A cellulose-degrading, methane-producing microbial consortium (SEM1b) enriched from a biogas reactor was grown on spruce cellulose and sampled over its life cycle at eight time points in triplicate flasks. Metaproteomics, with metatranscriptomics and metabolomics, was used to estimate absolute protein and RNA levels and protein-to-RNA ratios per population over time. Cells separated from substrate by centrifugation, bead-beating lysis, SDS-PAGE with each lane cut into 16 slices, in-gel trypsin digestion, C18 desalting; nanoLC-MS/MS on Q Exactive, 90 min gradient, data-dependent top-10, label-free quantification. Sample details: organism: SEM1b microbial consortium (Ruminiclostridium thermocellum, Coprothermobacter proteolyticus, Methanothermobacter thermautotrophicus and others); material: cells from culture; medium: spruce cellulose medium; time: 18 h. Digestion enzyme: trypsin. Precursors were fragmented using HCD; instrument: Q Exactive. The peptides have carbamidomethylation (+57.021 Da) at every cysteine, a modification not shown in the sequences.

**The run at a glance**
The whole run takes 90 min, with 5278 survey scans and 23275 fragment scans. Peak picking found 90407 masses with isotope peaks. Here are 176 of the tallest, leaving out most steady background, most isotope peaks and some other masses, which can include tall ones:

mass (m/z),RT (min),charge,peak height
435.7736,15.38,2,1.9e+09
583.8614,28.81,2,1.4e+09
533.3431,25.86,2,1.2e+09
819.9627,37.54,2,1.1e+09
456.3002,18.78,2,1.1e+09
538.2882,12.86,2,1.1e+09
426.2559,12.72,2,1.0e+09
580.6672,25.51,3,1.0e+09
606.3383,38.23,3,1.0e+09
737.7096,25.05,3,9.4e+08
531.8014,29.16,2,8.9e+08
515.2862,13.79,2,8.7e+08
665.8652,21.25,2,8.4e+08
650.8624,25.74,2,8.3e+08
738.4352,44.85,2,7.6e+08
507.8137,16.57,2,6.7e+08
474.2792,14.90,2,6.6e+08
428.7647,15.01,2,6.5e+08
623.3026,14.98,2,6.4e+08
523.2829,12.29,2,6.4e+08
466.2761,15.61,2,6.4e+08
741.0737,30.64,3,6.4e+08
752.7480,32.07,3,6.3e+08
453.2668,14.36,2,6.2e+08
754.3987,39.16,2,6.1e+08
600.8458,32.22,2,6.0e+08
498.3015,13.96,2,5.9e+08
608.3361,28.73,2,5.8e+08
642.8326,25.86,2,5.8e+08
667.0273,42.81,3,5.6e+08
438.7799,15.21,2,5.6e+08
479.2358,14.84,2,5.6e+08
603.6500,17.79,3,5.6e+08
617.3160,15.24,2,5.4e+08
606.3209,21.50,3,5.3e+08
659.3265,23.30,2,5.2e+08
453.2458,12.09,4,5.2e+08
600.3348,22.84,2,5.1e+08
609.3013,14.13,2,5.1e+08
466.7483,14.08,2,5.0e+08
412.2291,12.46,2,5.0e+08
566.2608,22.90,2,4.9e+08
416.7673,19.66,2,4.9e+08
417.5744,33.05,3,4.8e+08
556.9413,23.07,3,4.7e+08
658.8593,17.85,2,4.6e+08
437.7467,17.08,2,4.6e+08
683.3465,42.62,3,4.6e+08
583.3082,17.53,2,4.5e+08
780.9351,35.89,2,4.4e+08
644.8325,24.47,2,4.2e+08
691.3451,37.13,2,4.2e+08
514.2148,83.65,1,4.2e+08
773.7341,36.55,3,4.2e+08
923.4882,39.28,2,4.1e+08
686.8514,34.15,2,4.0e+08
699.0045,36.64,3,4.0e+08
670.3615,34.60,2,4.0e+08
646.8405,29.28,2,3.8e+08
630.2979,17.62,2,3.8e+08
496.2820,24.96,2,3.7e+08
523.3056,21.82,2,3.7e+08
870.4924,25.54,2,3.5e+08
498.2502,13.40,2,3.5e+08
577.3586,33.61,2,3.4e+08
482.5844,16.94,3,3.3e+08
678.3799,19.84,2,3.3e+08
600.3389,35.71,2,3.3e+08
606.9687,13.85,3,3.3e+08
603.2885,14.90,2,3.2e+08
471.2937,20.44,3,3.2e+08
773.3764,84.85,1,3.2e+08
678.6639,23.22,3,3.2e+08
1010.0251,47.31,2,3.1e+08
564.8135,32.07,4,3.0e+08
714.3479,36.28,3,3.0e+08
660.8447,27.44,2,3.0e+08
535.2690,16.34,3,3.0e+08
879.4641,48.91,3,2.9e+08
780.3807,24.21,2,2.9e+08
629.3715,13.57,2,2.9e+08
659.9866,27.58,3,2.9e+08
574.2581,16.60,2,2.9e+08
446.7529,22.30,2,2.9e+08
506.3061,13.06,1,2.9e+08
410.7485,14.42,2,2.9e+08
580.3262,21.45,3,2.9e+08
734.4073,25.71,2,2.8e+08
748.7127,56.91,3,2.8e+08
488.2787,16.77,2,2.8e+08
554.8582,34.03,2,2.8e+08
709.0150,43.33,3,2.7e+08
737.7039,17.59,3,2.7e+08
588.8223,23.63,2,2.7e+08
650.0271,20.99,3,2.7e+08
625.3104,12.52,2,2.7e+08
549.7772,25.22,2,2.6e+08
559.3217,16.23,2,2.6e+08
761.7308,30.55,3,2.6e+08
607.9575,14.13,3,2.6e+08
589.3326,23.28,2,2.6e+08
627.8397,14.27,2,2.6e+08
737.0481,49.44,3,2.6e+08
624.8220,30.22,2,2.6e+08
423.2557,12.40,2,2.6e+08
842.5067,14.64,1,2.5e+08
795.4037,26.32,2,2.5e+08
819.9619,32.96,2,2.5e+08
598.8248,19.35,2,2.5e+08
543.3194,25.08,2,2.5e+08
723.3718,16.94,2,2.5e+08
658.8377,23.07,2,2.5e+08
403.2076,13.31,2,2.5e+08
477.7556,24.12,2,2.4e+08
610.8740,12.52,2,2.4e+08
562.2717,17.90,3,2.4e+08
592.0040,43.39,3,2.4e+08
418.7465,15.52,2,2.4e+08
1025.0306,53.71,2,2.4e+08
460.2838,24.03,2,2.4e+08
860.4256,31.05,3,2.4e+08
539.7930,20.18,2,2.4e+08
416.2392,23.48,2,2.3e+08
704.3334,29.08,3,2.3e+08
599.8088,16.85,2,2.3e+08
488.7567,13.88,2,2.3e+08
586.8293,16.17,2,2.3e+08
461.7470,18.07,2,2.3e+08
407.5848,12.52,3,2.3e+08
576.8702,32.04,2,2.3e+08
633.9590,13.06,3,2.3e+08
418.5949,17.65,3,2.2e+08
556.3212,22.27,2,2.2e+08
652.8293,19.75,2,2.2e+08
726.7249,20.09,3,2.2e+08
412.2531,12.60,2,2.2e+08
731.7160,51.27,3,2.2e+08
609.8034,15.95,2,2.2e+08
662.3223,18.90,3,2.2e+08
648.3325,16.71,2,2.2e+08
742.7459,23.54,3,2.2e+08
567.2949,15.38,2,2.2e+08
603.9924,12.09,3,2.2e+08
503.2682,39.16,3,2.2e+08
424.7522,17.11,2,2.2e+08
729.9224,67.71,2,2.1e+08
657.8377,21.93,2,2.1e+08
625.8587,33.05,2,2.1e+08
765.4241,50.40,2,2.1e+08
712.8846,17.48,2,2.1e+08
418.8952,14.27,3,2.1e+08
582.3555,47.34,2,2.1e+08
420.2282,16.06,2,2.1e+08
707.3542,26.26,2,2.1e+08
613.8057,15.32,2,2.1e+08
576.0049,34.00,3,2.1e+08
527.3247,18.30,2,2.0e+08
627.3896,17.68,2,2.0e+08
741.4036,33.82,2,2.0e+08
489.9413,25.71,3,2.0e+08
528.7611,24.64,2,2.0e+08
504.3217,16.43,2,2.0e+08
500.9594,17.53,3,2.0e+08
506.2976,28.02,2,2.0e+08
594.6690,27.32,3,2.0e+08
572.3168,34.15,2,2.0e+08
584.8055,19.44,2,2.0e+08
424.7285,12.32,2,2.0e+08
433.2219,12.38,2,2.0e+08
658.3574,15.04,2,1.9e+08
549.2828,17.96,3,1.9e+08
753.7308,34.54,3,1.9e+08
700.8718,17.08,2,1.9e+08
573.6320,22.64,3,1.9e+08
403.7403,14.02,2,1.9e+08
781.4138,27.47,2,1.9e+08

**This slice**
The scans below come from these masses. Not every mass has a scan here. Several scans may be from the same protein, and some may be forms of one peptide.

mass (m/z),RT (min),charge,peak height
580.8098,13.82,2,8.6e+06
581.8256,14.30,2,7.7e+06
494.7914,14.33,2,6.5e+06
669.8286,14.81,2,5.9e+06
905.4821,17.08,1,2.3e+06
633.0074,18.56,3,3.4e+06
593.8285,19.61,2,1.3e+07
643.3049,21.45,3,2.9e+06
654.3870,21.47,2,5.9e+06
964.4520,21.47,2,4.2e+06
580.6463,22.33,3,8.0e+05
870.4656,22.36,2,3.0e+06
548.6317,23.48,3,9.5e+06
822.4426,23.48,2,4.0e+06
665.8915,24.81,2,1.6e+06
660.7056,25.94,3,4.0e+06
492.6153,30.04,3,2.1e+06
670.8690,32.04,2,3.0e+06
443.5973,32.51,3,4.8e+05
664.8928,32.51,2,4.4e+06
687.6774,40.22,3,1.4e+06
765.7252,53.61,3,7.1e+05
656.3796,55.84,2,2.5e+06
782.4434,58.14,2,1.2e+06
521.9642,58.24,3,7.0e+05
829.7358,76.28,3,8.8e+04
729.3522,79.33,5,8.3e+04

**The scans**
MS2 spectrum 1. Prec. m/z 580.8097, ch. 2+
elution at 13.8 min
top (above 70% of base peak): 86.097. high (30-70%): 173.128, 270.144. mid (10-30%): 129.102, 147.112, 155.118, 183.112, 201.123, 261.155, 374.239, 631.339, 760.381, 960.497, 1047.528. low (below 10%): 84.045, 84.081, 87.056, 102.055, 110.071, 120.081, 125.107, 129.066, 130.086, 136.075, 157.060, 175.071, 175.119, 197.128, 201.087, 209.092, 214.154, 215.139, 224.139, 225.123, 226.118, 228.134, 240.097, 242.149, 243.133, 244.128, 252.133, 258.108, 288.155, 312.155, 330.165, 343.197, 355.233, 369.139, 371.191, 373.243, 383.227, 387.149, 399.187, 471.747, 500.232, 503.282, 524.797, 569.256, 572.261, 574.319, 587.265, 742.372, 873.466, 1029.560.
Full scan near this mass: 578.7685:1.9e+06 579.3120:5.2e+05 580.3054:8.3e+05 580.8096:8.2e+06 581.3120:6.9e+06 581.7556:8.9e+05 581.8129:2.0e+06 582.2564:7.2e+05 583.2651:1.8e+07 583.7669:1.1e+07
What each peak is: Imm-E-H2O at 84.045, Imm-K-NH3 at 84.081, Imm-L/I at 86.097, Imm-N at 87.056, Imm-E at 102.055, int(GA) at 129.066, y(1)-H2O+ at 129.102, y(1)-NH3+ at 130.086, y(1)+ at 147.112, int(SS-H2O) at 157.060, a(2)+ at 173.128, int(SS) at 175.071, b(2)-H2O+ at 183.112, int(AQ(deam)) at 201.087, b(2)+ at 201.123, int(LE-CO) at 215.139, int(LE-H2O) at 225.123, int(IN) at 228.134, int(EGA-H2O) at 240.097, int(LE) at 243.133, y(2)-NH3+ at 244.128, int(EGA) at 258.108, y(2)+ at 261.155, b(3)-H2O+ at 270.144, b(3)+ at 288.155, int(SLE-H2O) at 312.155, int(SLE) at 330.165, int(LEGA) at 371.191, y(3)+ at 374.239, b(4)-H2O+ at 383.227, int(EGAQ(deam)) at 387.149, y(9)-H2O++ at 471.747, y(4)+ at 503.282, y(5)+ at 574.319, y(6)+ at 631.339, y(7)-H2O+ at 742.372, y(7)+ at 760.381, y(8)+ at 873.466, y(9)+ at 960.497, y(10)+ at 1047.528
Best match: LSSLEGAQ(deam)INK (0.99)

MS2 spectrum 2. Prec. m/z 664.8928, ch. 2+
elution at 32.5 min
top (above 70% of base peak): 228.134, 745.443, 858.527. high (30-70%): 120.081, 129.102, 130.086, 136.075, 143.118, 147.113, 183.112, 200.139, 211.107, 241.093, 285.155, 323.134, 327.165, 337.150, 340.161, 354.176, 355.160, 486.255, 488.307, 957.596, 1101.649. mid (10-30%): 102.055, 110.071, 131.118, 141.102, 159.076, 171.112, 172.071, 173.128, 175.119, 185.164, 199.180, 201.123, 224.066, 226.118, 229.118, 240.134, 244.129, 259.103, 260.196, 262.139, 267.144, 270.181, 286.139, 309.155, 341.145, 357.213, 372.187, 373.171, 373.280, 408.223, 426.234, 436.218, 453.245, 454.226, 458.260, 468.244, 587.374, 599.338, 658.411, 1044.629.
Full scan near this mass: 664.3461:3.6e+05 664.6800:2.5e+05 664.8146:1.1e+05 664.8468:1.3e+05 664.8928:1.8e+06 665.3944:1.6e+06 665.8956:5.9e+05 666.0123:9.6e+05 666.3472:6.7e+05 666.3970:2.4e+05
What each peak is: y(1)-H2O+ at 129.102, y(1)-NH3+ at 130.086, int(AV-CO) at 143.118, y(1)+ at 147.113, int(SA) at 159.076, int(AV) at 171.112, int(NG) at 172.071, int(IS-CO) at 173.128, int(IS-H2O) at 183.112, a(2)+ at 200.139, int(IS) at 201.123, b(2)-NH3+ at 211.107, int(GSV-H2O) at 226.118, b(2)+ at 228.134, int(DL) at 229.118, int(NGS-H2O) at 241.093, int(GSV) at 244.129, int(NGS) at 259.103, y(2)+ at 260.196, b(3)-H2O+ at 267.144, b(3)+ at 285.155, int(AVD) at 286.139, b(4)-H2O+ at 354.176, b(4)-NH3+ at 355.160, int(GSVI) at 357.213, b(4)+ at 372.187, int(SAVD) at 373.171, y(3)+ at 373.280, b(5)-H2O+ at 453.245, b(5)-NH3+ at 454.226, y(4)+ at 488.307, y(5)+ at 587.374, y(12)-H2O++ at 599.338, y(6)+ at 658.411, y(7)+ at 745.443, y(8)+ at 858.527, y(9)+ at 957.596, y(10)+ at 1044.629, y(11)+ at 1101.649
Best match: LNGSVISAVDLIK (0.99)

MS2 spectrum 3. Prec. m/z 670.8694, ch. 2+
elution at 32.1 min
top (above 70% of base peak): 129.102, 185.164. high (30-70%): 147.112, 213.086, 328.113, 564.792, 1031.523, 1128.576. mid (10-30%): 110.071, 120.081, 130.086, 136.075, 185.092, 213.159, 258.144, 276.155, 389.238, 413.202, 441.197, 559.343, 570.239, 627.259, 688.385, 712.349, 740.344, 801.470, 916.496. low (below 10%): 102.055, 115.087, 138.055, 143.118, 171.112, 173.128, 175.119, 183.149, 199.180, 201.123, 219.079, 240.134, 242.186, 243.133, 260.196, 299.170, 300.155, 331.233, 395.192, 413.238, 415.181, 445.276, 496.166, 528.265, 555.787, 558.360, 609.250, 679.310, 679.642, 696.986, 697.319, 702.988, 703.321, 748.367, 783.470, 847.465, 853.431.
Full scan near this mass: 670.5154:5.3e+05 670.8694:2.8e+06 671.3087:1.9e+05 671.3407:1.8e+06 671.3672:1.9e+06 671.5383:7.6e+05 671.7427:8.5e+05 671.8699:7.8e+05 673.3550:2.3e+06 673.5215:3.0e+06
What each peak is: Imm-E at 102.055, y(1)-H2O+ at 129.102, y(1)-NH3+ at 130.086, int(GI-CO) at 143.118, y(1)+ at 147.112, int(GI) at 171.112, int(PD-CO) at 185.092, a(2)+ at 185.164, int(PD) at 213.086, b(2)+ at 213.159, int(IE) at 243.133, y(2)-H2O+ at 258.144, y(2)+ at 276.155, int(IEG) at 300.155, int(PDD) at 328.113, y(3)+ at 389.238, int(IEGI) at 413.238, int(DIEG) at 415.181, int(PDDI) at 441.197, y(10)-H2O++ at 555.787, y(5)+ at 559.343, y(10)++ at 564.792, int(PDDIE) at 570.239, int(PDDIEG) at 627.259, y(6)+ at 688.385, y(7)+ at 801.470, y(8)+ at 916.496, y(9)+ at 1031.523, y(10)+ at 1128.576
Best match: LVPDDIEGIIEK (0.99)

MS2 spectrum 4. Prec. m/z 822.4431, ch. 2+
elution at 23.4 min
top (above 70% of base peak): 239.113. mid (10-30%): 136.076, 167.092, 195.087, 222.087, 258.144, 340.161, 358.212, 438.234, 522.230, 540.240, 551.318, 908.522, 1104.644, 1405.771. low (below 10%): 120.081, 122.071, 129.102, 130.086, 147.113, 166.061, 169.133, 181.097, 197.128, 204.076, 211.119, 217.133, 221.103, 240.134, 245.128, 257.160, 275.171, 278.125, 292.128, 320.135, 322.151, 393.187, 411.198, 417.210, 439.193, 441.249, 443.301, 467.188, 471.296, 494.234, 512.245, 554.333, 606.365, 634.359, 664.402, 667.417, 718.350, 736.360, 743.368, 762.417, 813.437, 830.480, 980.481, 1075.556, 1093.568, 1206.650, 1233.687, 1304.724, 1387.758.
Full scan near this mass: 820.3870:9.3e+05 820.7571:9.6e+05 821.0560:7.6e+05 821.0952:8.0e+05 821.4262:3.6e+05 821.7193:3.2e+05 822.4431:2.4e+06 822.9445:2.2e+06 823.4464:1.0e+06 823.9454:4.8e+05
What each peak is: Imm-F at 120.081, y(1)-H2O+ at 129.102, y(1)-NH3+ at 130.086, Imm-Y at 136.076, y(1)+ at 147.113, int(PV-CO) at 169.133, int(PV) at 197.128, a(2)+ at 211.119, int(PF-CO) at 217.133, b(2)-H2O+ at 221.103, b(2)+ at 239.113, int(PF) at 245.128, y(2)-H2O+ at 257.160, y(2)-NH3+ at 258.144, y(2)+ at 275.171, int(YQ) at 292.128, b(3)-H2O+ at 322.151, b(3)+ at 340.161, int(PFL) at 358.212, b(4)-H2O+ at 393.187, b(4)+ at 411.198, b(8)++ at 417.210, y(3)+ at 438.234, int(HTAE) at 439.193, int(PVPF) at 441.249, int(PFLL) at 471.296, a(5)+ at 512.245, b(5)-H2O+ at 522.230, b(5)+ at 540.240, y(4)+ at 551.318, int(PVPFL) at 554.333, int(PFLLY) at 634.359, y(5)+ at 664.402, int(PVPFLL) at 667.417, b(7)-H2O+ at 718.350, b(7)+ at 736.360, int(PFLLYQ) at 762.417, parent-H2O++ at 813.437, y(7)+ at 908.522, b(9)+ at 980.481, b(10)-H2O+ at 1075.556, b(10)+ at 1093.568, y(9)+ at 1104.644, b(11)+ at 1206.650, y(10)+ at 1233.687, y(11)+ at 1304.724, y(12)-H2O+ at 1387.758, y(12)+ at 1405.771
Best match: THTAEPVPFLLYQK (0.99)

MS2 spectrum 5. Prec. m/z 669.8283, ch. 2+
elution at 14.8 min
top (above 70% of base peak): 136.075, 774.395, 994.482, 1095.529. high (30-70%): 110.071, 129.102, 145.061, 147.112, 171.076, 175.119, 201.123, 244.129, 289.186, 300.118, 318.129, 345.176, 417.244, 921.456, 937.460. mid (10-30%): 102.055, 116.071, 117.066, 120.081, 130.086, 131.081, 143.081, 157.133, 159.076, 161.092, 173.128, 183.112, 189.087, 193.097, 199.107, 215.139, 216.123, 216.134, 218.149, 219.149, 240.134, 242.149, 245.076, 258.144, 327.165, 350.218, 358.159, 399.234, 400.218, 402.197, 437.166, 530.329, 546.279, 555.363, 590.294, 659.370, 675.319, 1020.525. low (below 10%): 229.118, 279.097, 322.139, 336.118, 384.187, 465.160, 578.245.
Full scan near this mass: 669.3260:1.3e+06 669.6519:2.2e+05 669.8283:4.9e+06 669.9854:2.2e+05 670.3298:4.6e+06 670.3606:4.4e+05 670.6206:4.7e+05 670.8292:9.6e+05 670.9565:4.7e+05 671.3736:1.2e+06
What each peak is: Imm-E at 102.055, a(2)+ at 117.066, y(1)-H2O+ at 129.102, y(1)-NH3+ at 130.086, int(TG-CO) at 131.081, Imm-Y at 136.075, int(AA) at 143.081, b(2)+ at 145.061, y(1)+ at 147.112, int(TG) at 159.076, y(2)-NH3+ at 201.123, a(3)+ at 216.134, y(2)+ at 218.149, int(GVT-H2O) at 240.134, int(LQ) at 242.149, b(3)+ at 244.129, int(DE) at 245.076, int(GVT) at 258.144, int(YD) at 279.097, y(3)+ at 289.186, int(TGY) at 322.139, b(4)-H2O+ at 327.165, int(GYD) at 336.118, b(4)+ at 345.176, int(DEL) at 358.159, b(5)-H2O+ at 384.187, y(4)-H2O+ at 399.234, y(4)-NH3+ at 400.218, b(5)+ at 402.197, y(4)+ at 417.244, int(TGYD) at 437.166, int(GYDE) at 465.160, y(5)+ at 530.329, y(6)+ at 659.370, y(7)+ at 774.395, y(8)+ at 937.460, y(9)+ at 994.482, y(10)+ at 1095.529
Best match: SGVTGYDELQAAK (0.99)

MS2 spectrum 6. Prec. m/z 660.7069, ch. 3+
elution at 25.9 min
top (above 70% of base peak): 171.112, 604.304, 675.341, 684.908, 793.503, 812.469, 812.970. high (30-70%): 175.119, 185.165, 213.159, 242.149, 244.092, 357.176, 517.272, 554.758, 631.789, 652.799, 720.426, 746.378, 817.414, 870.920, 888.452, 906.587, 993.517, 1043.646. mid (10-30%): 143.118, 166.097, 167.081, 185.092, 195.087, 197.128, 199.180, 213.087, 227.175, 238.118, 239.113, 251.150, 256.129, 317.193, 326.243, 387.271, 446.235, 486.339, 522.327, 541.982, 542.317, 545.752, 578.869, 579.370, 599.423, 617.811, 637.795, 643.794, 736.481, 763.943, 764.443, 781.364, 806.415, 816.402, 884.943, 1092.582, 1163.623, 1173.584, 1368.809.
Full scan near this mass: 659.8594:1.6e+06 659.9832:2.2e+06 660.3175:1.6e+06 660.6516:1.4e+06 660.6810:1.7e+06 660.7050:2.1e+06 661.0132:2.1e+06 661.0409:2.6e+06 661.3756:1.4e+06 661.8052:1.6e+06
What each peak is: a(2)+ at 143.118, b(2)+ at 171.112, y(1)+ at 175.119, int(PSA-H2O) at 238.118, b(3)+ at 242.149, int(GAD) at 244.092, int(PSA) at 256.129, b(4)+ at 357.176, y(3)+ at 387.271, y(4)+ at 486.339, y(9)++ at 522.327, y(10)++ at 578.869, y(10)++ isotope at 579.370, y(5)+ at 599.423, y(12)++ at 684.908, y(13)++ at 720.426, y(6)+ at 736.481, y(14)++ at 763.943, y(14)++ isotope at 764.443, y(7)+ at 793.503, y(15)++ at 812.469, y(15)++ isotope at 812.970, y(8)+ at 906.587, y(9)+ at 1043.646, y(12)+ at 1368.809
Best match: LGADPSAPDLHLGHLVVLR (0.99)
Another precursor seems to contribute: VLILCAHDAVAAAASAEAAR, 3+, precursor 660.68. Ions: b(2)+ at 213.159, y(3)+ at 317.193, b(3)+ at 326.243, y(4)+ at 446.235, y(5)+ at 517.272, y(6)+ at 604.304, y(7)+ at 675.341, y(8)+ at 746.378, y(9)+ at 817.414, y(10)+ at 888.452, b(9)+ at 993.517, b(10)+ at 1092.582, b(11)+ at 1163.623, y(13)+ at 1173.584

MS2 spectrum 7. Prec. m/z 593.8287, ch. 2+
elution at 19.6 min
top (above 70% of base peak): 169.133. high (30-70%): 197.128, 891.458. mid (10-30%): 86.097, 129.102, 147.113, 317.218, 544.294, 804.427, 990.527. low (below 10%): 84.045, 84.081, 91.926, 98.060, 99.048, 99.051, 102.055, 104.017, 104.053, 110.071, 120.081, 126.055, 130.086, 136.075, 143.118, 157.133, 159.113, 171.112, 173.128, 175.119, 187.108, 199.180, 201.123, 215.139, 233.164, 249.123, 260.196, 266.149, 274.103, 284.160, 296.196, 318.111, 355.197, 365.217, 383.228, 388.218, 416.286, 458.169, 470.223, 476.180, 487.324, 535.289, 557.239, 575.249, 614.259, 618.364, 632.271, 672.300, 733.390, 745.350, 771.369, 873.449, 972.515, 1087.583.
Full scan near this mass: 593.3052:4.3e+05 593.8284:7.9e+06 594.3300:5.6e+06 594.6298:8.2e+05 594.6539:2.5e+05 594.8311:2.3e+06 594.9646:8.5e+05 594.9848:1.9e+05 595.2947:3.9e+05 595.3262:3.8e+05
What each peak is: Imm-K-NH3 at 84.081, Imm-L/I at 86.097, Imm-M at 104.053, y(1)-H2O+ at 129.102, y(1)-NH3+ at 130.086, int(AV-CO) at 143.118, y(1)+ at 147.113, int(VS-CO) at 159.113, a(2)+ at 169.133, int(AV) at 171.112, int(VS) at 187.108, b(2)+ at 197.128, y(2)+ at 260.196, int(PVS-H2O) at 266.149, int(SAD) at 274.103, int(PVS) at 284.160, b(3)+ at 296.196, y(3)+ at 317.218, int(ADM) at 318.111, int(PVSA) at 355.197, b(4)-H2O+ at 365.217, b(4)+ at 383.228, y(4)+ at 416.286, int(PVSAD) at 470.223, y(5)+ at 487.324, y(11)-H2O++ at 535.289, y(11)++ at 544.294, y(6)+ at 618.364, y(7)+ at 733.390, b(8)+ at 771.369, y(8)+ at 804.427, y(9)-H2O+ at 873.449, y(9)+ at 891.458, y(10)-H2O+ at 972.515, y(10)+ at 990.527, y(11)+ at 1087.583
Best match: VPVSADMAVGLK (0.75)

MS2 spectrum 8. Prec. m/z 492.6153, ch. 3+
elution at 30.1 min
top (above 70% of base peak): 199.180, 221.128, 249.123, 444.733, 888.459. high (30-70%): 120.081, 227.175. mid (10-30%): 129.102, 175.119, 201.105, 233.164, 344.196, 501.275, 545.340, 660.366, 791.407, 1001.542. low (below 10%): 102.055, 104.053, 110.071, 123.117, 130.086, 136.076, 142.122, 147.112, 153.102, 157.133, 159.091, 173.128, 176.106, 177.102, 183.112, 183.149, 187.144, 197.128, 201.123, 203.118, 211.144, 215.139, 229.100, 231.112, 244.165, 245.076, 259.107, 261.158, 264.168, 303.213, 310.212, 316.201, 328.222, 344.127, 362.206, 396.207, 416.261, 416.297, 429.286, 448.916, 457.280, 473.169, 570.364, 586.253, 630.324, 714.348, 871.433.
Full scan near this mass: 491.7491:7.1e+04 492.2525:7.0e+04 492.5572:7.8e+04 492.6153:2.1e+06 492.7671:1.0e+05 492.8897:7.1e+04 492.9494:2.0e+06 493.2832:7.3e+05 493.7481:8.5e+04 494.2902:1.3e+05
What each peak is: Imm-E at 102.055, Imm-M at 104.053, Imm-F at 120.081, y(1)+ at 175.119, int(LP-CO) at 183.149, int(LT-CO) at 187.144, int(LT-H2O) at 197.128, a(2)+ at 199.180, int(PM-CO) at 201.105, int(LP) at 211.144, int(LT) at 215.139, int(TF-CO) at 221.128, b(2)+ at 227.175, int(PM) at 229.100, int(TF-H2O) at 231.112, int(FL-CO) at 233.164, int(DE) at 245.076, int(TF) at 249.123, int(FL) at 261.158, y(4)-H2O++ at 264.168, y(2)+ at 303.213, b(3)-H2O+ at 310.212, b(3)+ at 328.222, int(PMD) at 344.127, int(LTF-H2O) at 344.196, int(LTF) at 362.206, y(6)++ at 396.207, y(3)+ at 416.297, y(7)++ at 444.733, b(4)-H2O+ at 457.280, int(PMDE) at 473.169, y(8)++ at 501.275, y(4)+ at 545.340, b(5)-H2O+ at 570.364, int(PMDEI) at 586.253, y(5)+ at 660.366, int(PMDEIK) at 714.348, y(6)+ at 791.407, y(7)-NH3+ at 871.433, y(7)+ at 888.459, y(8)+ at 1001.542
Best match: LLTFLPMDEIKR (0.99)

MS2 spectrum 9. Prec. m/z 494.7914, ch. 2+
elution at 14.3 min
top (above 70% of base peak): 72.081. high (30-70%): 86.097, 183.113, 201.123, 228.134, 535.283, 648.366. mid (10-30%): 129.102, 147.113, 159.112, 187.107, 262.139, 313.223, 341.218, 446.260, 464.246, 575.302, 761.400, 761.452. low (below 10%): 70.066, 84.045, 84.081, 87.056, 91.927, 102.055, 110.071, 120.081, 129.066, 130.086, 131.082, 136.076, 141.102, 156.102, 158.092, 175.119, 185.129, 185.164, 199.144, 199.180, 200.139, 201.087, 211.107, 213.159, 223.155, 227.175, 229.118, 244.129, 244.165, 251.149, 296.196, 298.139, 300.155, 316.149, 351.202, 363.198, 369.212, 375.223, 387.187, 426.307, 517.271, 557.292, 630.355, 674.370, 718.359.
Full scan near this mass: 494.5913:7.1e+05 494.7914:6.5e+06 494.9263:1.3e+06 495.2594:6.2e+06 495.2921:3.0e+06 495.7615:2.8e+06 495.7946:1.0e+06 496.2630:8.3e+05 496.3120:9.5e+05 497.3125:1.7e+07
What each peak is: Imm-V at 72.081, Imm-L/I at 86.097, b(2)+ at 129.066, y(1)-NH3+ at 158.092, y(1)+ at 175.119, int(LA) at 185.129, int(VI-CO) at 185.164, int(IL-CO) at 199.180, a(3)+ at 200.139, int(VI) at 213.159, int(IL) at 227.175, b(3)+ at 228.134, a(4)+ at 313.223, b(4)+ at 341.218, y(3)+ at 363.198, y(4)+ at 464.246, y(5)-H2O+ at 517.271, y(5)+ at 535.283, y(6)-H2O+ at 630.355, y(6)+ at 648.366, y(7)+ at 761.452
Best match: AGVILATTSR (0.99)
Another precursor seems to contribute: EVSVEALDK, 2+, precursor 495.26. Ions: y(1)+ at 147.113, b(2)+ at 229.118, y(2)+ at 262.139, b(3)+ at 316.149, y(3)+ at 375.223, y(4)+ at 446.260, y(5)+ at 575.302, y(6)+ at 674.370, y(7)+ at 761.400

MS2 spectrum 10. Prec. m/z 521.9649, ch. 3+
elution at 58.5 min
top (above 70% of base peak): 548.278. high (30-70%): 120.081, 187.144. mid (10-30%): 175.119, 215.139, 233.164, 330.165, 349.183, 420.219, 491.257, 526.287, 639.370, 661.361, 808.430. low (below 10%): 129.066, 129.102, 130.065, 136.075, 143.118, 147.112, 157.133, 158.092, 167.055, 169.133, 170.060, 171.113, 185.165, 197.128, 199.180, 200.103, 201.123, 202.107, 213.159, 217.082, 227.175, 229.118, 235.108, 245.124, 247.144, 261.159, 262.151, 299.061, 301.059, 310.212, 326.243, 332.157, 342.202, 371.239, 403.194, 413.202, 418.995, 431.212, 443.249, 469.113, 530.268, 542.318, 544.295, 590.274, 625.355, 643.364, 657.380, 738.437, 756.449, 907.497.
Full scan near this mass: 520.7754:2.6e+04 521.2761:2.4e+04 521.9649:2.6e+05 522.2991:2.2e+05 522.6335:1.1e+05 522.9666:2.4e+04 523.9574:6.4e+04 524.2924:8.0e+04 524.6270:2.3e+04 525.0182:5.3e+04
What each peak is: Imm-F at 120.081, int(GA) at 129.066, int(IG-CO) at 143.118, y(1)-NH3+ at 158.092, int(IG) at 171.113, y(1)+ at 175.119, int(LV-CO) at 185.165, a(2)+ at 187.144, b(2)-H2O+ at 197.128, int(LL-CO) at 199.180, int(GAA) at 200.103, int(DL-CO) at 201.123, int(LV) at 213.159, b(2)+ at 215.139, int(TD) at 217.082, int(LL) at 227.175, int(DL) at 229.118, int(FI-CO) at 233.164, y(2)-NH3+ at 245.124, int(VF) at 247.144, int(FI) at 261.159, y(2)+ at 262.151, int(LLV) at 326.243, int(ITD) at 330.165, y(3)-NH3+ at 332.157, int(DLL) at 342.202, y(3)+ at 349.183, y(4)-NH3+ at 403.194, b(4)-H2O+ at 413.202, y(4)+ at 420.219, b(4)+ at 431.212, int(ITDL) at 443.249, y(5)+ at 491.257, b(5)-H2O+ at 526.287, y(6)-H2O+ at 530.268, b(5)+ at 544.295, y(6)+ at 548.278, b(6)-H2O+ at 639.370, b(6)+ at 657.380, y(7)+ at 661.361, b(7)-H2O+ at 738.437, b(7)+ at 756.449, y(8)+ at 808.430, y(9)+ at 907.497
Best match: TITDLLVFIGAASSR (0.98)

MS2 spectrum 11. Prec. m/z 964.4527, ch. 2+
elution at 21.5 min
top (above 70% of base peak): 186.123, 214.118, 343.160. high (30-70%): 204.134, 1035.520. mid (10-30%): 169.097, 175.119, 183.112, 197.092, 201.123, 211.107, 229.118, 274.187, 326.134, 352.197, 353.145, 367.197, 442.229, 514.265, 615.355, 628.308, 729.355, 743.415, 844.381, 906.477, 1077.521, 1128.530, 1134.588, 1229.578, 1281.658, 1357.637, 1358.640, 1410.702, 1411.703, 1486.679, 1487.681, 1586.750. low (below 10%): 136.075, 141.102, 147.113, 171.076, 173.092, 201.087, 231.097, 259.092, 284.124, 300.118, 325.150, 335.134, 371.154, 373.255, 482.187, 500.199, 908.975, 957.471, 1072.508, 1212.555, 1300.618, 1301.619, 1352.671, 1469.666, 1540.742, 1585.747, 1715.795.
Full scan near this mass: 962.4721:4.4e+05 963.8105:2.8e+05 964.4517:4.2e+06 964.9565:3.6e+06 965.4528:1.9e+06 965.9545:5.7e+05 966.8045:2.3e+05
What each peak is: Imm-Y at 136.075, y(1)+ at 147.113, int(AT) at 173.092, a(2)+ at 186.123, b(2)-NH3+ at 197.092, int(VE-CO) at 201.123, y(2)+ at 204.134, int(VE-H2O) at 211.107, b(2)+ at 214.118, int(VE) at 229.118, b(3)-H2O+ at 325.150, b(3)-NH3+ at 326.134, b(3)+ at 343.160, y(3)+ at 367.197, b(4)+ at 442.229, y(4)+ at 514.265, y(5)+ at 628.308, y(6)+ at 729.355, y(7)+ at 844.381, y(8)+ at 957.471, y(10)+ at 1128.530, y(11)-NH3+ at 1212.555, y(11)+ at 1229.578, y(13)+ at 1357.637, y(13)+ isotope at 1358.640, y(14)+ at 1486.679, y(14)+ isotope at 1487.681, y(15)+ at 1585.747
Best match: NVEVEGATGNIDTNFYGK (0.99)

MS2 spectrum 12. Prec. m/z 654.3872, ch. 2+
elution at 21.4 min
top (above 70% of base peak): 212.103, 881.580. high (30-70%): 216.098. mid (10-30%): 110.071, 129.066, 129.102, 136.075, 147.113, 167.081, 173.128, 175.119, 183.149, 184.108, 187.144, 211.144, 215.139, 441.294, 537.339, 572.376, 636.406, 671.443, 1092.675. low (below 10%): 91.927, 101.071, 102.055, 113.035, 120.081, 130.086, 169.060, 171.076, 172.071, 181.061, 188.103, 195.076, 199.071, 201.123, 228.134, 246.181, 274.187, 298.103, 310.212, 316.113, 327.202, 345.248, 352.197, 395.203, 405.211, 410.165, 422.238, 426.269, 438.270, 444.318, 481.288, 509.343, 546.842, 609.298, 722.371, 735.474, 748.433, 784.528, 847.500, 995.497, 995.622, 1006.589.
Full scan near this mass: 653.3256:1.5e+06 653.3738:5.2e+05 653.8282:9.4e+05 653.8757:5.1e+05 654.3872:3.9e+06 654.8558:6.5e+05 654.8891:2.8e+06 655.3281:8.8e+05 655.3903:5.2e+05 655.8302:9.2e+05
What each peak is: y(1)-H2O+ at 129.102, y(1)-NH3+ at 130.086, y(1)+ at 147.113, a(2)+ at 188.103, b(2)-NH3+ at 199.071, b(2)+ at 216.098, int(VGA) at 228.134, y(2)+ at 246.181, int(PLV) at 310.212, int(VGAV) at 327.202, y(3)+ at 345.248, b(4)-NH3+ at 410.165, int(PNPL) at 422.238, int(PLVGA) at 438.270, y(9)++ at 441.294, y(4)+ at 444.318, int(PLVGAV) at 537.339, y(11)++ at 546.842, y(6)+ at 572.376, y(7)+ at 671.443, y(8)+ at 784.528, y(9)+ at 881.580, y(10)+ at 995.622, y(11)+ at 1092.675
Best match: TNPNPLVGAVVVK (0.99)

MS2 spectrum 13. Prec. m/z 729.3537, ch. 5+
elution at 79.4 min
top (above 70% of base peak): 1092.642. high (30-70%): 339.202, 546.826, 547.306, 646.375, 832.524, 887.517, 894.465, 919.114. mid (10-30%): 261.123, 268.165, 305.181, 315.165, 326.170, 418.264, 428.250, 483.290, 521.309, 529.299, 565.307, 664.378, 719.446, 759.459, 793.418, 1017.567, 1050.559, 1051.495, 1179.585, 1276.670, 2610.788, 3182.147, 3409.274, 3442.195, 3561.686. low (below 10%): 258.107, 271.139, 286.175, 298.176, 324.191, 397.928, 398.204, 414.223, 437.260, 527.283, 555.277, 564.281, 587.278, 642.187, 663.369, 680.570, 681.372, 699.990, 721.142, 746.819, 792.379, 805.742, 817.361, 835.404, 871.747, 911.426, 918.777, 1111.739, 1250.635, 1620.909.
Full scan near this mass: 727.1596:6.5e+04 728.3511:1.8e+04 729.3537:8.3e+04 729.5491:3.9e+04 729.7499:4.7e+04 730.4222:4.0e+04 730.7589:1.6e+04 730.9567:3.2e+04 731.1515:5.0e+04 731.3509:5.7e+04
What each peak is: no assignments
Best match: unassigned

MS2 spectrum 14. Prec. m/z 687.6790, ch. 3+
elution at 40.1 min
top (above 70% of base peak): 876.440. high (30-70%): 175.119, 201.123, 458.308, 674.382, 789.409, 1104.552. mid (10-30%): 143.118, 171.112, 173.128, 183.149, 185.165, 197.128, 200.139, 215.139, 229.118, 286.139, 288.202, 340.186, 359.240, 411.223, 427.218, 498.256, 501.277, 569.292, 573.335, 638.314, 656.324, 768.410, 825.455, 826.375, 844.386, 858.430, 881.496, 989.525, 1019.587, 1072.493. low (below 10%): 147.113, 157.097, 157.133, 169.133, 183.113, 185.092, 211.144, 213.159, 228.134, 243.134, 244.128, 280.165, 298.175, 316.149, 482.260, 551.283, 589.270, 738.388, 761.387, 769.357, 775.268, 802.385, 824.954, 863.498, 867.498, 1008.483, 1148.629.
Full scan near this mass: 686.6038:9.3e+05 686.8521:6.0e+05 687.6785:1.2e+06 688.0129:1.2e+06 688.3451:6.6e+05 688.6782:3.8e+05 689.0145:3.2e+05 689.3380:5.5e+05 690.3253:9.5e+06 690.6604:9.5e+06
What each peak is: int(GI-CO) at 143.118, a(2)+ at 157.097, int(GI) at 171.112, int(LS-CO) at 173.128, y(1)+ at 175.119, int(LS-H2O) at 183.113, int(PL-CO) at 183.149, b(2)+ at 185.092, int(LS) at 201.123, int(PL) at 211.144, int(LE-CO) at 215.139, int(ID) at 229.118, int(LE) at 243.134, b(3)-H2O+ at 280.165, int(GID) at 286.139, y(2)+ at 288.202, b(3)+ at 298.175, int(DLS) at 316.149, int(PLE) at 340.186, y(3)+ at 359.240, int(PLEA) at 411.223, b(4)+ at 427.218, y(4)+ at 458.308, int(PLEAA) at 482.260, b(5)+ at 498.256, b(6)-H2O+ at 551.283, b(6)+ at 569.292, y(5)+ at 573.335, b(7)-H2O+ at 638.314, b(7)+ at 656.324, y(6)+ at 674.382, b(8)-H2O+ at 769.357, y(7)+ at 789.409, b(9)-H2O+ at 826.375, b(9)+ at 844.386, y(8)-H2O+ at 858.430, y(8)+ at 876.440, y(9)+ at 989.525, b(11)+ at 1072.493, y(10)+ at 1104.552
Best match: SPLEAASMGIDLSDTDVAIR (0.99)

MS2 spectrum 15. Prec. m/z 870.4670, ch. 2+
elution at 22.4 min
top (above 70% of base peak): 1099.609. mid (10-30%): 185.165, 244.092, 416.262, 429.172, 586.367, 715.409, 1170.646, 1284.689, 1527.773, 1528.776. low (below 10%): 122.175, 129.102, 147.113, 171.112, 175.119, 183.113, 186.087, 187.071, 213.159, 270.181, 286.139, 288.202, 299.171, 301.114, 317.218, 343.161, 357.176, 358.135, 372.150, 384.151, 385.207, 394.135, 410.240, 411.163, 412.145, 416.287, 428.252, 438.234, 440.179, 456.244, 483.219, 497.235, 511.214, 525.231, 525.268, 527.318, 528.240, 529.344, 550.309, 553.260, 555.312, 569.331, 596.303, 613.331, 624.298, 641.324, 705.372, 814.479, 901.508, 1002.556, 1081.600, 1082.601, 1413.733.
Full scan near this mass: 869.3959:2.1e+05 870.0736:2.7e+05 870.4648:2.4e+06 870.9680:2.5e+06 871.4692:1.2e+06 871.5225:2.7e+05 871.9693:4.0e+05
What each peak is: int(GI) at 171.112, y(1)+ at 175.119, a(2)+ at 185.165, int(NA) at 186.087, int(GE) at 187.071, b(2)+ at 213.159, int(EN) at 244.092, b(3)+ at 270.181, int(PTS) at 286.139, y(2)+ at 288.202, int(GIGA) at 299.171, int(GEN) at 301.114, int(VGGE) at 343.161, int(APTS) at 357.176, int(GGEN) at 358.135, int(GENA) at 372.150, int(PTSV) at 385.207, y(4)+ at 416.262, a(5)+ at 428.252, b(5)-H2O+ at 438.234, b(5)+ at 456.244, y(5)+ at 529.344, y(11)++ at 550.309, b(6)-NH3+ at 553.260, y(6)+ at 586.367, a(7)+ at 613.331, b(7)-NH3+ at 624.298, b(7)+ at 641.324, y(7)+ at 715.409, y(8)+ at 814.479, y(9)+ at 901.508, y(10)+ at 1002.556, y(11)-H2O+ at 1081.600, y(11)-H2O+ isotope at 1082.601, y(11)+ at 1099.609, y(12)+ at 1170.646, y(13)+ at 1284.689, y(14)+ at 1413.733, y(16)+ at 1527.773, y(16)+ isotope at 1528.776
Best match: IVGGENAPTSVEGIGALR (0.99)

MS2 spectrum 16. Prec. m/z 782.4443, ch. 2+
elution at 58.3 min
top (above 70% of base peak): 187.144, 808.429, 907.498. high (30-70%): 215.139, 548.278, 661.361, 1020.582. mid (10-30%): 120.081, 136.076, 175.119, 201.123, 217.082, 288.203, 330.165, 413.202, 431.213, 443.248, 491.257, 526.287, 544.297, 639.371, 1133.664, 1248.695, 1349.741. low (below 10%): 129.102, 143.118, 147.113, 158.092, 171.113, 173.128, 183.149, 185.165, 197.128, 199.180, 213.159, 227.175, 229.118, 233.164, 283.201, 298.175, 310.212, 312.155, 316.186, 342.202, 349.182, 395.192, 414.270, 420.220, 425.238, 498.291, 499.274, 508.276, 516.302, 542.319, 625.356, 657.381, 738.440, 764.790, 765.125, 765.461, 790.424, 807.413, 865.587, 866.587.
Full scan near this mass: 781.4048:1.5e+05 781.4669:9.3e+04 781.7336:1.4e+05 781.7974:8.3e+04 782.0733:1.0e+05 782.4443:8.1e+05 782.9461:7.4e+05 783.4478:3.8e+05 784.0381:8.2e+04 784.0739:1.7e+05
Same neutral mass as scan 10, at another charge and at about the same time. Shared peaks include scan 10's y(1)+, y(3)+, y(4)+, y(5)+, y(6)+, y(7)+, y(8)+ and y(9)+.
What each peak is: Imm-F at 120.081, int(IG-CO) at 143.118, y(1)-NH3+ at 158.092, int(IG) at 171.113, y(1)+ at 175.119, int(LV-CO) at 185.165, a(2)+ at 187.144, b(2)-H2O+ at 197.128, int(LL-CO) at 199.180, int(DL-CO) at 201.123, int(LV) at 213.159, b(2)+ at 215.139, int(TD) at 217.082, int(LL) at 227.175, int(DL) at 229.118, b(3)-H2O+ at 298.175, int(ITD-H2O) at 312.155, b(3)+ at 316.186, int(ITD) at 330.165, int(DLL) at 342.202, y(3)+ at 349.182, b(4)-H2O+ at 413.202, y(4)+ at 420.220, b(4)+ at 431.213, int(ITDL) at 443.248, y(5)+ at 491.257, a(5)+ at 516.302, b(5)-H2O+ at 526.287, b(5)+ at 544.297, y(6)+ at 548.278, b(6)-H2O+ at 639.371, b(6)+ at 657.381, y(7)+ at 661.361, b(7)-H2O+ at 738.440, y(8)-H2O+ at 790.424, y(8)+ at 808.429, y(9)+ at 907.498, y(10)+ at 1020.582, y(11)+ at 1133.664, y(12)+ at 1248.695, y(13)+ at 1349.741
Best match: TITDLLVFIGAASSR (0.99)

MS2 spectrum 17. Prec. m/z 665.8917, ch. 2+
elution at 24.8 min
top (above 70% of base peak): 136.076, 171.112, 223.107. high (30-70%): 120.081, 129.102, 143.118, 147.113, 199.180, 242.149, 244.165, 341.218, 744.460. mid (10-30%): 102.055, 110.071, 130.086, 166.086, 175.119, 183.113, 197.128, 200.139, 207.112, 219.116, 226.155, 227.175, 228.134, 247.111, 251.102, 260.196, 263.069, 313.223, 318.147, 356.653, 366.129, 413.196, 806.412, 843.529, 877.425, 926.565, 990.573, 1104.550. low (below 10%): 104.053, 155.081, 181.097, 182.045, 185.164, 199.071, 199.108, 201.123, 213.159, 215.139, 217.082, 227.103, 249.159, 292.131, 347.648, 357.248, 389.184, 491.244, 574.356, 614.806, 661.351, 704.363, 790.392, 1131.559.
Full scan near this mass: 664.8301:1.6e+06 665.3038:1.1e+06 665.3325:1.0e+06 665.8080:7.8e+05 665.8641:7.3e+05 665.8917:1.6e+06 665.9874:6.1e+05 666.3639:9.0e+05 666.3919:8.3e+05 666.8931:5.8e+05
What each peak is: Imm-M at 104.053, y(1)-H2O+ at 129.102, y(1)-NH3+ at 130.086, a(2)+ at 143.118, y(1)+ at 147.113, b(2)+ at 171.112, b(3)+ at 242.149, y(2)+ at 260.196, a(4)+ at 313.223, int(AVM(ox)) at 318.147, b(4)+ at 341.218, int(AAVM(ox)) at 389.184, y(5)+ at 574.356, y(7)+ at 744.460, y(8)+ at 843.529, y(9)-CH4SO+ at 926.565, y(9)+ at 990.573
Best match: VAAVM(ox)VGINTVLK (0.99)

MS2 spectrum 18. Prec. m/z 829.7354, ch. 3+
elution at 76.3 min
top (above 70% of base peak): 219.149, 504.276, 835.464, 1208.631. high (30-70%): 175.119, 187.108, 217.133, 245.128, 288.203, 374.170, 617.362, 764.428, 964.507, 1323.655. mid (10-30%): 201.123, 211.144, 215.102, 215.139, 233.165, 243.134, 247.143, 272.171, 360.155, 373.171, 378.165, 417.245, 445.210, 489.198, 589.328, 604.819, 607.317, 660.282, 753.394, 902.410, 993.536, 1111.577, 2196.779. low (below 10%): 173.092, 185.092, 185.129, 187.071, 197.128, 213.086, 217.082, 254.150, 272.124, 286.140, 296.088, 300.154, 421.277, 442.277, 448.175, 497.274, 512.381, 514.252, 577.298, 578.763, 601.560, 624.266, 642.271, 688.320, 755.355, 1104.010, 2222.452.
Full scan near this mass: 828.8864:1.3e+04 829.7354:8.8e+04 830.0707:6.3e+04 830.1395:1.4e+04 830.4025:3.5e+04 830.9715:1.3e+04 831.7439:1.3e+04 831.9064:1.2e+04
What each peak is: y(1)+ at 175.119, int(DP-CO) at 185.092, int(AL) at 185.129, int(GE) at 187.071, a(2)+ at 187.108, int(LS) at 201.123, int(DP) at 213.086, b(2)+ at 215.102, int(LE-CO) at 215.139, int(SE) at 217.082, int(PF-CO) at 217.133, int(LE) at 243.134, int(PF) at 245.128, b(3)+ at 272.124, int(VGE) at 286.140, y(2)+ at 288.203, int(DPF) at 360.155, int(PFE) at 374.170, int(YVD) at 378.165, y(3)+ at 417.245, int(PFEA) at 445.210, int(DPFE) at 489.198, y(4)+ at 504.276, y(10)++ at 604.819, y(5)+ at 617.362, b(7)-H2O+ at 642.271, b(7)+ at 660.282, b(8)-H2O+ at 755.355, y(6)+ at 764.428, y(7)+ at 835.464, b(9)+ at 902.410, y(8)+ at 964.507, y(9)+ at 1111.577, y(10)+ at 1208.631, y(11)+ at 1323.655
Best match: DVGETSALEYVDPFEAFLSEIR (0.99)

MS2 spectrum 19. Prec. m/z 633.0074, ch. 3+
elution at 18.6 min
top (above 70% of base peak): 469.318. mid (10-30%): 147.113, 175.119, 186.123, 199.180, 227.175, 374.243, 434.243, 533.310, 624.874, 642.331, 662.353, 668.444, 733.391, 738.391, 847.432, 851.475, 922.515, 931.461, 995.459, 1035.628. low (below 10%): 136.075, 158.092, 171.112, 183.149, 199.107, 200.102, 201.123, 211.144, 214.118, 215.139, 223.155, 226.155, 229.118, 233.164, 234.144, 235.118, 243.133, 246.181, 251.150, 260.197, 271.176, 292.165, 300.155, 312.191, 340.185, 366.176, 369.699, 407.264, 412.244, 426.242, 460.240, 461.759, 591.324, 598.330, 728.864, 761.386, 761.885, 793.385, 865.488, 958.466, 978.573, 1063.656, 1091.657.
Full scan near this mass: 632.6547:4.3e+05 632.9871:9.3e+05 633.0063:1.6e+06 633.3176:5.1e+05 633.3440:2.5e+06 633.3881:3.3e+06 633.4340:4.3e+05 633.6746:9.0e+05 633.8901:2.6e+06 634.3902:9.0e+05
What each peak is: y(1)+ at 147.113, b(2)+ at 226.155, y(2)+ at 246.181, int(AEV) at 300.155, int(HID) at 366.176, b(6)++ at 369.699, b(7)++ at 426.242, y(4)+ at 434.243, b(8)++ at 461.759, y(5)+ at 533.310, b(5)+ at 591.324, y(6)+ at 662.353, y(7)+ at 733.391, b(6)+ at 738.391, y(8)+ at 847.432, b(7)+ at 851.475, b(8)+ at 922.515, y(9)-NH3+ at 958.466
Best match: KPHIDFLAQNAEVGMVK (0.99)

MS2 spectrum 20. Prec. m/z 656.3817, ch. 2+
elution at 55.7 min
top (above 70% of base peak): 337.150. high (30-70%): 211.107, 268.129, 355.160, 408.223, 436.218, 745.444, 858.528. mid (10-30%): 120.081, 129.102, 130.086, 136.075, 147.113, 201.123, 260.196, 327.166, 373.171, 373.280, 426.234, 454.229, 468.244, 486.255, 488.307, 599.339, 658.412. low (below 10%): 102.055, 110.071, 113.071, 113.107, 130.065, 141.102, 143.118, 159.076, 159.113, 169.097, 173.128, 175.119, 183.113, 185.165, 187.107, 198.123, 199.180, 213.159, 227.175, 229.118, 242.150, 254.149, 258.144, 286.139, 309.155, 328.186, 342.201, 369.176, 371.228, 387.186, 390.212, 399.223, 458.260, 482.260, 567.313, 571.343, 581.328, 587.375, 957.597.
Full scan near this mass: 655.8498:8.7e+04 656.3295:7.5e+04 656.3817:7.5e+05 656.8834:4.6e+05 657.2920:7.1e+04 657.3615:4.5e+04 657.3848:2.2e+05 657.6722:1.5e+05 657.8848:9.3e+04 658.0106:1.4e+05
Relative to scan 2, the neutral mass is about 17.02 Da lighter. Recurring here: scan 2's y(2)+, y(3)+, y(4)+, y(5)+, y(6)+, y(7)+, y(8)+ and y(9)+. Shifted by that mass: scan 2's b(2)+ to 211.107, b(3)+ to 268.129, b(4)+ to 355.160.
What each peak is: y(1)-H2O+ at 129.102, y(1)-NH3+ at 130.086, y(1)+ at 147.113, int(SA) at 159.076, int(SV-CO) at 159.113, int(SV-H2O) at 169.097, int(IS-CO) at 173.128, a(2)+ at 183.113, int(VI-CO) at 185.165, int(SV) at 187.107, int(LI-CO) at 199.180, int(IS) at 201.123, b(2)+ at 211.107, int(VI) at 213.159, int(LI) at 227.175, int(DL) at 229.118, int(SAV) at 258.144, y(2)+ at 260.196, b(3)+ at 268.129, int(AVD) at 286.139, a(4)+ at 327.166, int(VDL) at 328.186, b(4)-H2O+ at 337.150, int(DLI) at 342.201, b(4)+ at 355.160, int(VISA) at 371.228, int(SAVD) at 373.171, y(3)+ at 373.280, int(AVDL) at 399.223, a(5)+ at 426.234, b(5)-H2O+ at 436.218, b(5)+ at 454.229, y(4)+ at 488.307, b(6)+ at 567.313, y(5)+ at 587.375, y(6)+ at 658.412, y(7)+ at 745.444, y(8)+ at 858.528, y(9)+ at 957.597
Best match: LN(-nh3)GSVISAVDLIK (0.75)

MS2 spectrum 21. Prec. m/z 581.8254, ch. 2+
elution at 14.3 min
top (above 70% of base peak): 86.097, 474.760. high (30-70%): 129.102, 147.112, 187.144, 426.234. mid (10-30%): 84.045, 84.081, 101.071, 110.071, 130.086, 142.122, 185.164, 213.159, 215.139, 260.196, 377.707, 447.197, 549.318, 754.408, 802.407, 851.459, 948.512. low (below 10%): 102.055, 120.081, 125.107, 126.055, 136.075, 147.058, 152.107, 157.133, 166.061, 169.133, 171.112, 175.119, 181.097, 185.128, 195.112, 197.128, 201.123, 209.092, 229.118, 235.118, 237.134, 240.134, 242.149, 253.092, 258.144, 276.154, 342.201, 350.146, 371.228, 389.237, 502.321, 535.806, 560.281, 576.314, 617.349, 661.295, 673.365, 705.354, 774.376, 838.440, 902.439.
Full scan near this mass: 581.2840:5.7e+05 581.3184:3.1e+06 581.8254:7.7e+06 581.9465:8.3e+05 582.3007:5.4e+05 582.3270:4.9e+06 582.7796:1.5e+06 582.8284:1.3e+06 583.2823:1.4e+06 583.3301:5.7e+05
What each peak is: Imm-E-H2O at 84.045, Imm-K-NH3 at 84.081, Imm-L/I at 86.097, Imm-E at 102.055, Imm-H at 110.071, y(1)-H2O+ at 129.102, y(1)-NH3+ at 130.086, y(1)+ at 147.112, a(2)+ at 187.144, int(PP) at 195.112, b(2)-H2O+ at 197.128, int(DI-CO) at 201.123, b(2)+ at 215.139, int(DI) at 229.118, int(PH) at 235.118, int(HD) at 253.092, y(2)-H2O+ at 258.144, y(2)+ at 276.154, int(DIL) at 342.201, int(PHD) at 350.146, y(3)-H2O+ at 371.228, y(6)++ at 377.707, y(3)+ at 389.237, y(7)++ at 426.234, int(PPHD) at 447.197, y(8)++ at 474.760, y(4)+ at 502.321, int(PPHDI) at 560.281, int(PHDIL) at 576.314, y(5)+ at 617.349, int(PPHDIL) at 673.365, int(PHDILE) at 705.354, y(6)+ at 754.408, y(7)+ at 851.459, y(8)+ at 948.512
Best match: LTPPHDILEK (0.99)

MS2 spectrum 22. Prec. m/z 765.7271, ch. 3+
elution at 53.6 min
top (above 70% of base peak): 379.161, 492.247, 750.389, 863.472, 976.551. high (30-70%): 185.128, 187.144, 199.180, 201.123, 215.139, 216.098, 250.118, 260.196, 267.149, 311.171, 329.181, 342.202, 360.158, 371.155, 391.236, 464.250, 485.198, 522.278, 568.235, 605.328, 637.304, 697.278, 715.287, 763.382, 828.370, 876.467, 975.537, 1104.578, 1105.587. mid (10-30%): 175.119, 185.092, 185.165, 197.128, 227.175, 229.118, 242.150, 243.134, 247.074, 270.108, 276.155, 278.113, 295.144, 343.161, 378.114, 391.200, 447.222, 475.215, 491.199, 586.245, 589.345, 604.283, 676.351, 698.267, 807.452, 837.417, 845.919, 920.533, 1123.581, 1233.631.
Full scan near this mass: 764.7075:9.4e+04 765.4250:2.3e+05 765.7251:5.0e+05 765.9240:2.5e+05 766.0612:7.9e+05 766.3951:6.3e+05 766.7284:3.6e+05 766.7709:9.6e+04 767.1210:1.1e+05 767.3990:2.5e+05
What each peak is: a(2)+ at 187.144, b(2)-H2O+ at 197.128, b(2)+ at 215.139, y(2)+ at 260.196, b(3)-H2O+ at 311.171, b(3)+ at 329.181, int(LLD) at 342.202, int(LDM) at 360.158, int(PSGE) at 371.155, int(DMM) at 378.114, int(TNY) at 379.161, int(NYL) at 391.200, y(3)+ at 391.236, a(4)+ at 464.250, b(4)-NH3+ at 475.215, int(PSGEN) at 485.198, int(LDMM) at 491.199, b(4)+ at 492.247, y(4)+ at 522.278, int(PSGENT) at 586.245, b(5)+ at 605.328, y(5)+ at 637.304, y(6)+ at 750.389, y(15)-NH3++ at 837.417, y(15)++ at 845.919, y(7)+ at 863.472, y(8)+ at 976.551, y(9)+ at 1105.587
Best match: ITNYLPSGENTEILLDMMIK (0.99)

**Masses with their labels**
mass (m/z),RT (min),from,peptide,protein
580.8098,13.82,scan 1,LSSLEGAQ(deam)INK,tyrS
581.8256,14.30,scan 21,LTPPHDILEK,Proposed homoserine kinase (A3DEZ5)
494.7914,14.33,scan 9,AGVILATTSR,Riboflavin biosynthesis protein RibD (A3DBL6)
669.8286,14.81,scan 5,SGVTGYDELQAAK,Proposed homoserine kinase (A3DEZ5)
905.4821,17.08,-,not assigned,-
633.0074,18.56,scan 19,KPHIDFLAQNAEVGMVK,Proposed homoserine kinase (A3DEZ5)
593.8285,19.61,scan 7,VPVSADMAVGLK (uncertain),-
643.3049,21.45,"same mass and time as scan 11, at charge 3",NVEVEGATGNIDTNFYGK,Proposed homoserine kinase (A3DEZ5)
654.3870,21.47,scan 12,TNPNPLVGAVVVK,Riboflavin biosynthesis protein RibD (A3DBL6)
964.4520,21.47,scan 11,NVEVEGATGNIDTNFYGK,Proposed homoserine kinase (A3DEZ5)
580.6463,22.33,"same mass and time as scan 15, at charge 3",IVGGENAPTSVEGIGALR,Riboflavin biosynthesis protein RibD (A3DBL6)
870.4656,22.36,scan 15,IVGGENAPTSVEGIGALR,Riboflavin biosynthesis protein RibD (A3DBL6)
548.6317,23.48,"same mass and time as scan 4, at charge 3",THTAEPVPFLLYQK,Proposed homoserine kinase (A3DEZ5)
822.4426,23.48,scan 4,THTAEPVPFLLYQK,Proposed homoserine kinase (A3DEZ5)
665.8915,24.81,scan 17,VAAVM(ox)VGINTVLK,Riboflavin biosynthesis protein RibD (A3DBL6)
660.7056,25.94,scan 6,LGADPSAPDLHLGHLVVLR,tyrS
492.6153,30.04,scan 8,LLTFLPMDEIKR,tyrS
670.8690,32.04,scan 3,LVPDDIEGIIEK,"NADH-quinone oxidoreductase, E subunit (A3DC97)"
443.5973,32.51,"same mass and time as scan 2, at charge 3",LNGSVISAVDLIK,Proposed homoserine kinase (A3DEZ5)
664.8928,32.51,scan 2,LNGSVISAVDLIK,Proposed homoserine kinase (A3DEZ5)
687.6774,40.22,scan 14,SPLEAASMGIDLSDTDVAIR,Proposed homoserine kinase (A3DEZ5)
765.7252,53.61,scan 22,ITNYLPSGENTEILLDMMIK,Proposed homoserine kinase (A3DEZ5)
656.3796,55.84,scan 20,LN(-nh3)GSVISAVDLIK (uncertain),"Proposed homoserine kinase (A3DEZ5), if the peptide is right"
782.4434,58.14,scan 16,TITDLLVFIGAASSR,tyrS
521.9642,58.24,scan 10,TITDLLVFIGAASSR,tyrS
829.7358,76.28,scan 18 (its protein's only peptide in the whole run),DVGETSALEYVDPFEAFLSEIR,gpmI (rests on one peptide)
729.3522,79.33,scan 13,not assigned,-

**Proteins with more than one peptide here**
- Scans 1 and 8: 2 peptides of Tyrosine--tRNA ligase (tyrS, F4LR34, Tepidanaerobacter acetatoxydans). These scans cover residues 267-289 of its 409 residues.
- Scans 2, 4, 5, 11, 14, 19, 21 and 22: 8 peptides of Proposed homoserine kinase (Cthe_1292, A3DEZ5, Acetivibrio thermocellus). These scans cover residues 30-46, 76-95, 164-173, 175-194, 239-251, 261-278, 353-366 and 372-384 of its 402 residues. Scan 20 may belong here too.
- Scans 6, 10 and 16: 2 peptides of Tyrosine--tRNA ligase (tyrS, B5Y9R1, Coprothermobacter proteolyticus). These scans cover residues 41-59 and 339-353 of its 398 residues.
- Scans 9, 12, 15 and 17: 4 peptides of Riboflavin biosynthesis protein RibD (Cthe_0104, A3DBL6, Acetivibrio thermocellus). These scans cover residues 22-34, 188-200, 241-250 and 322-339 of its 365 residues.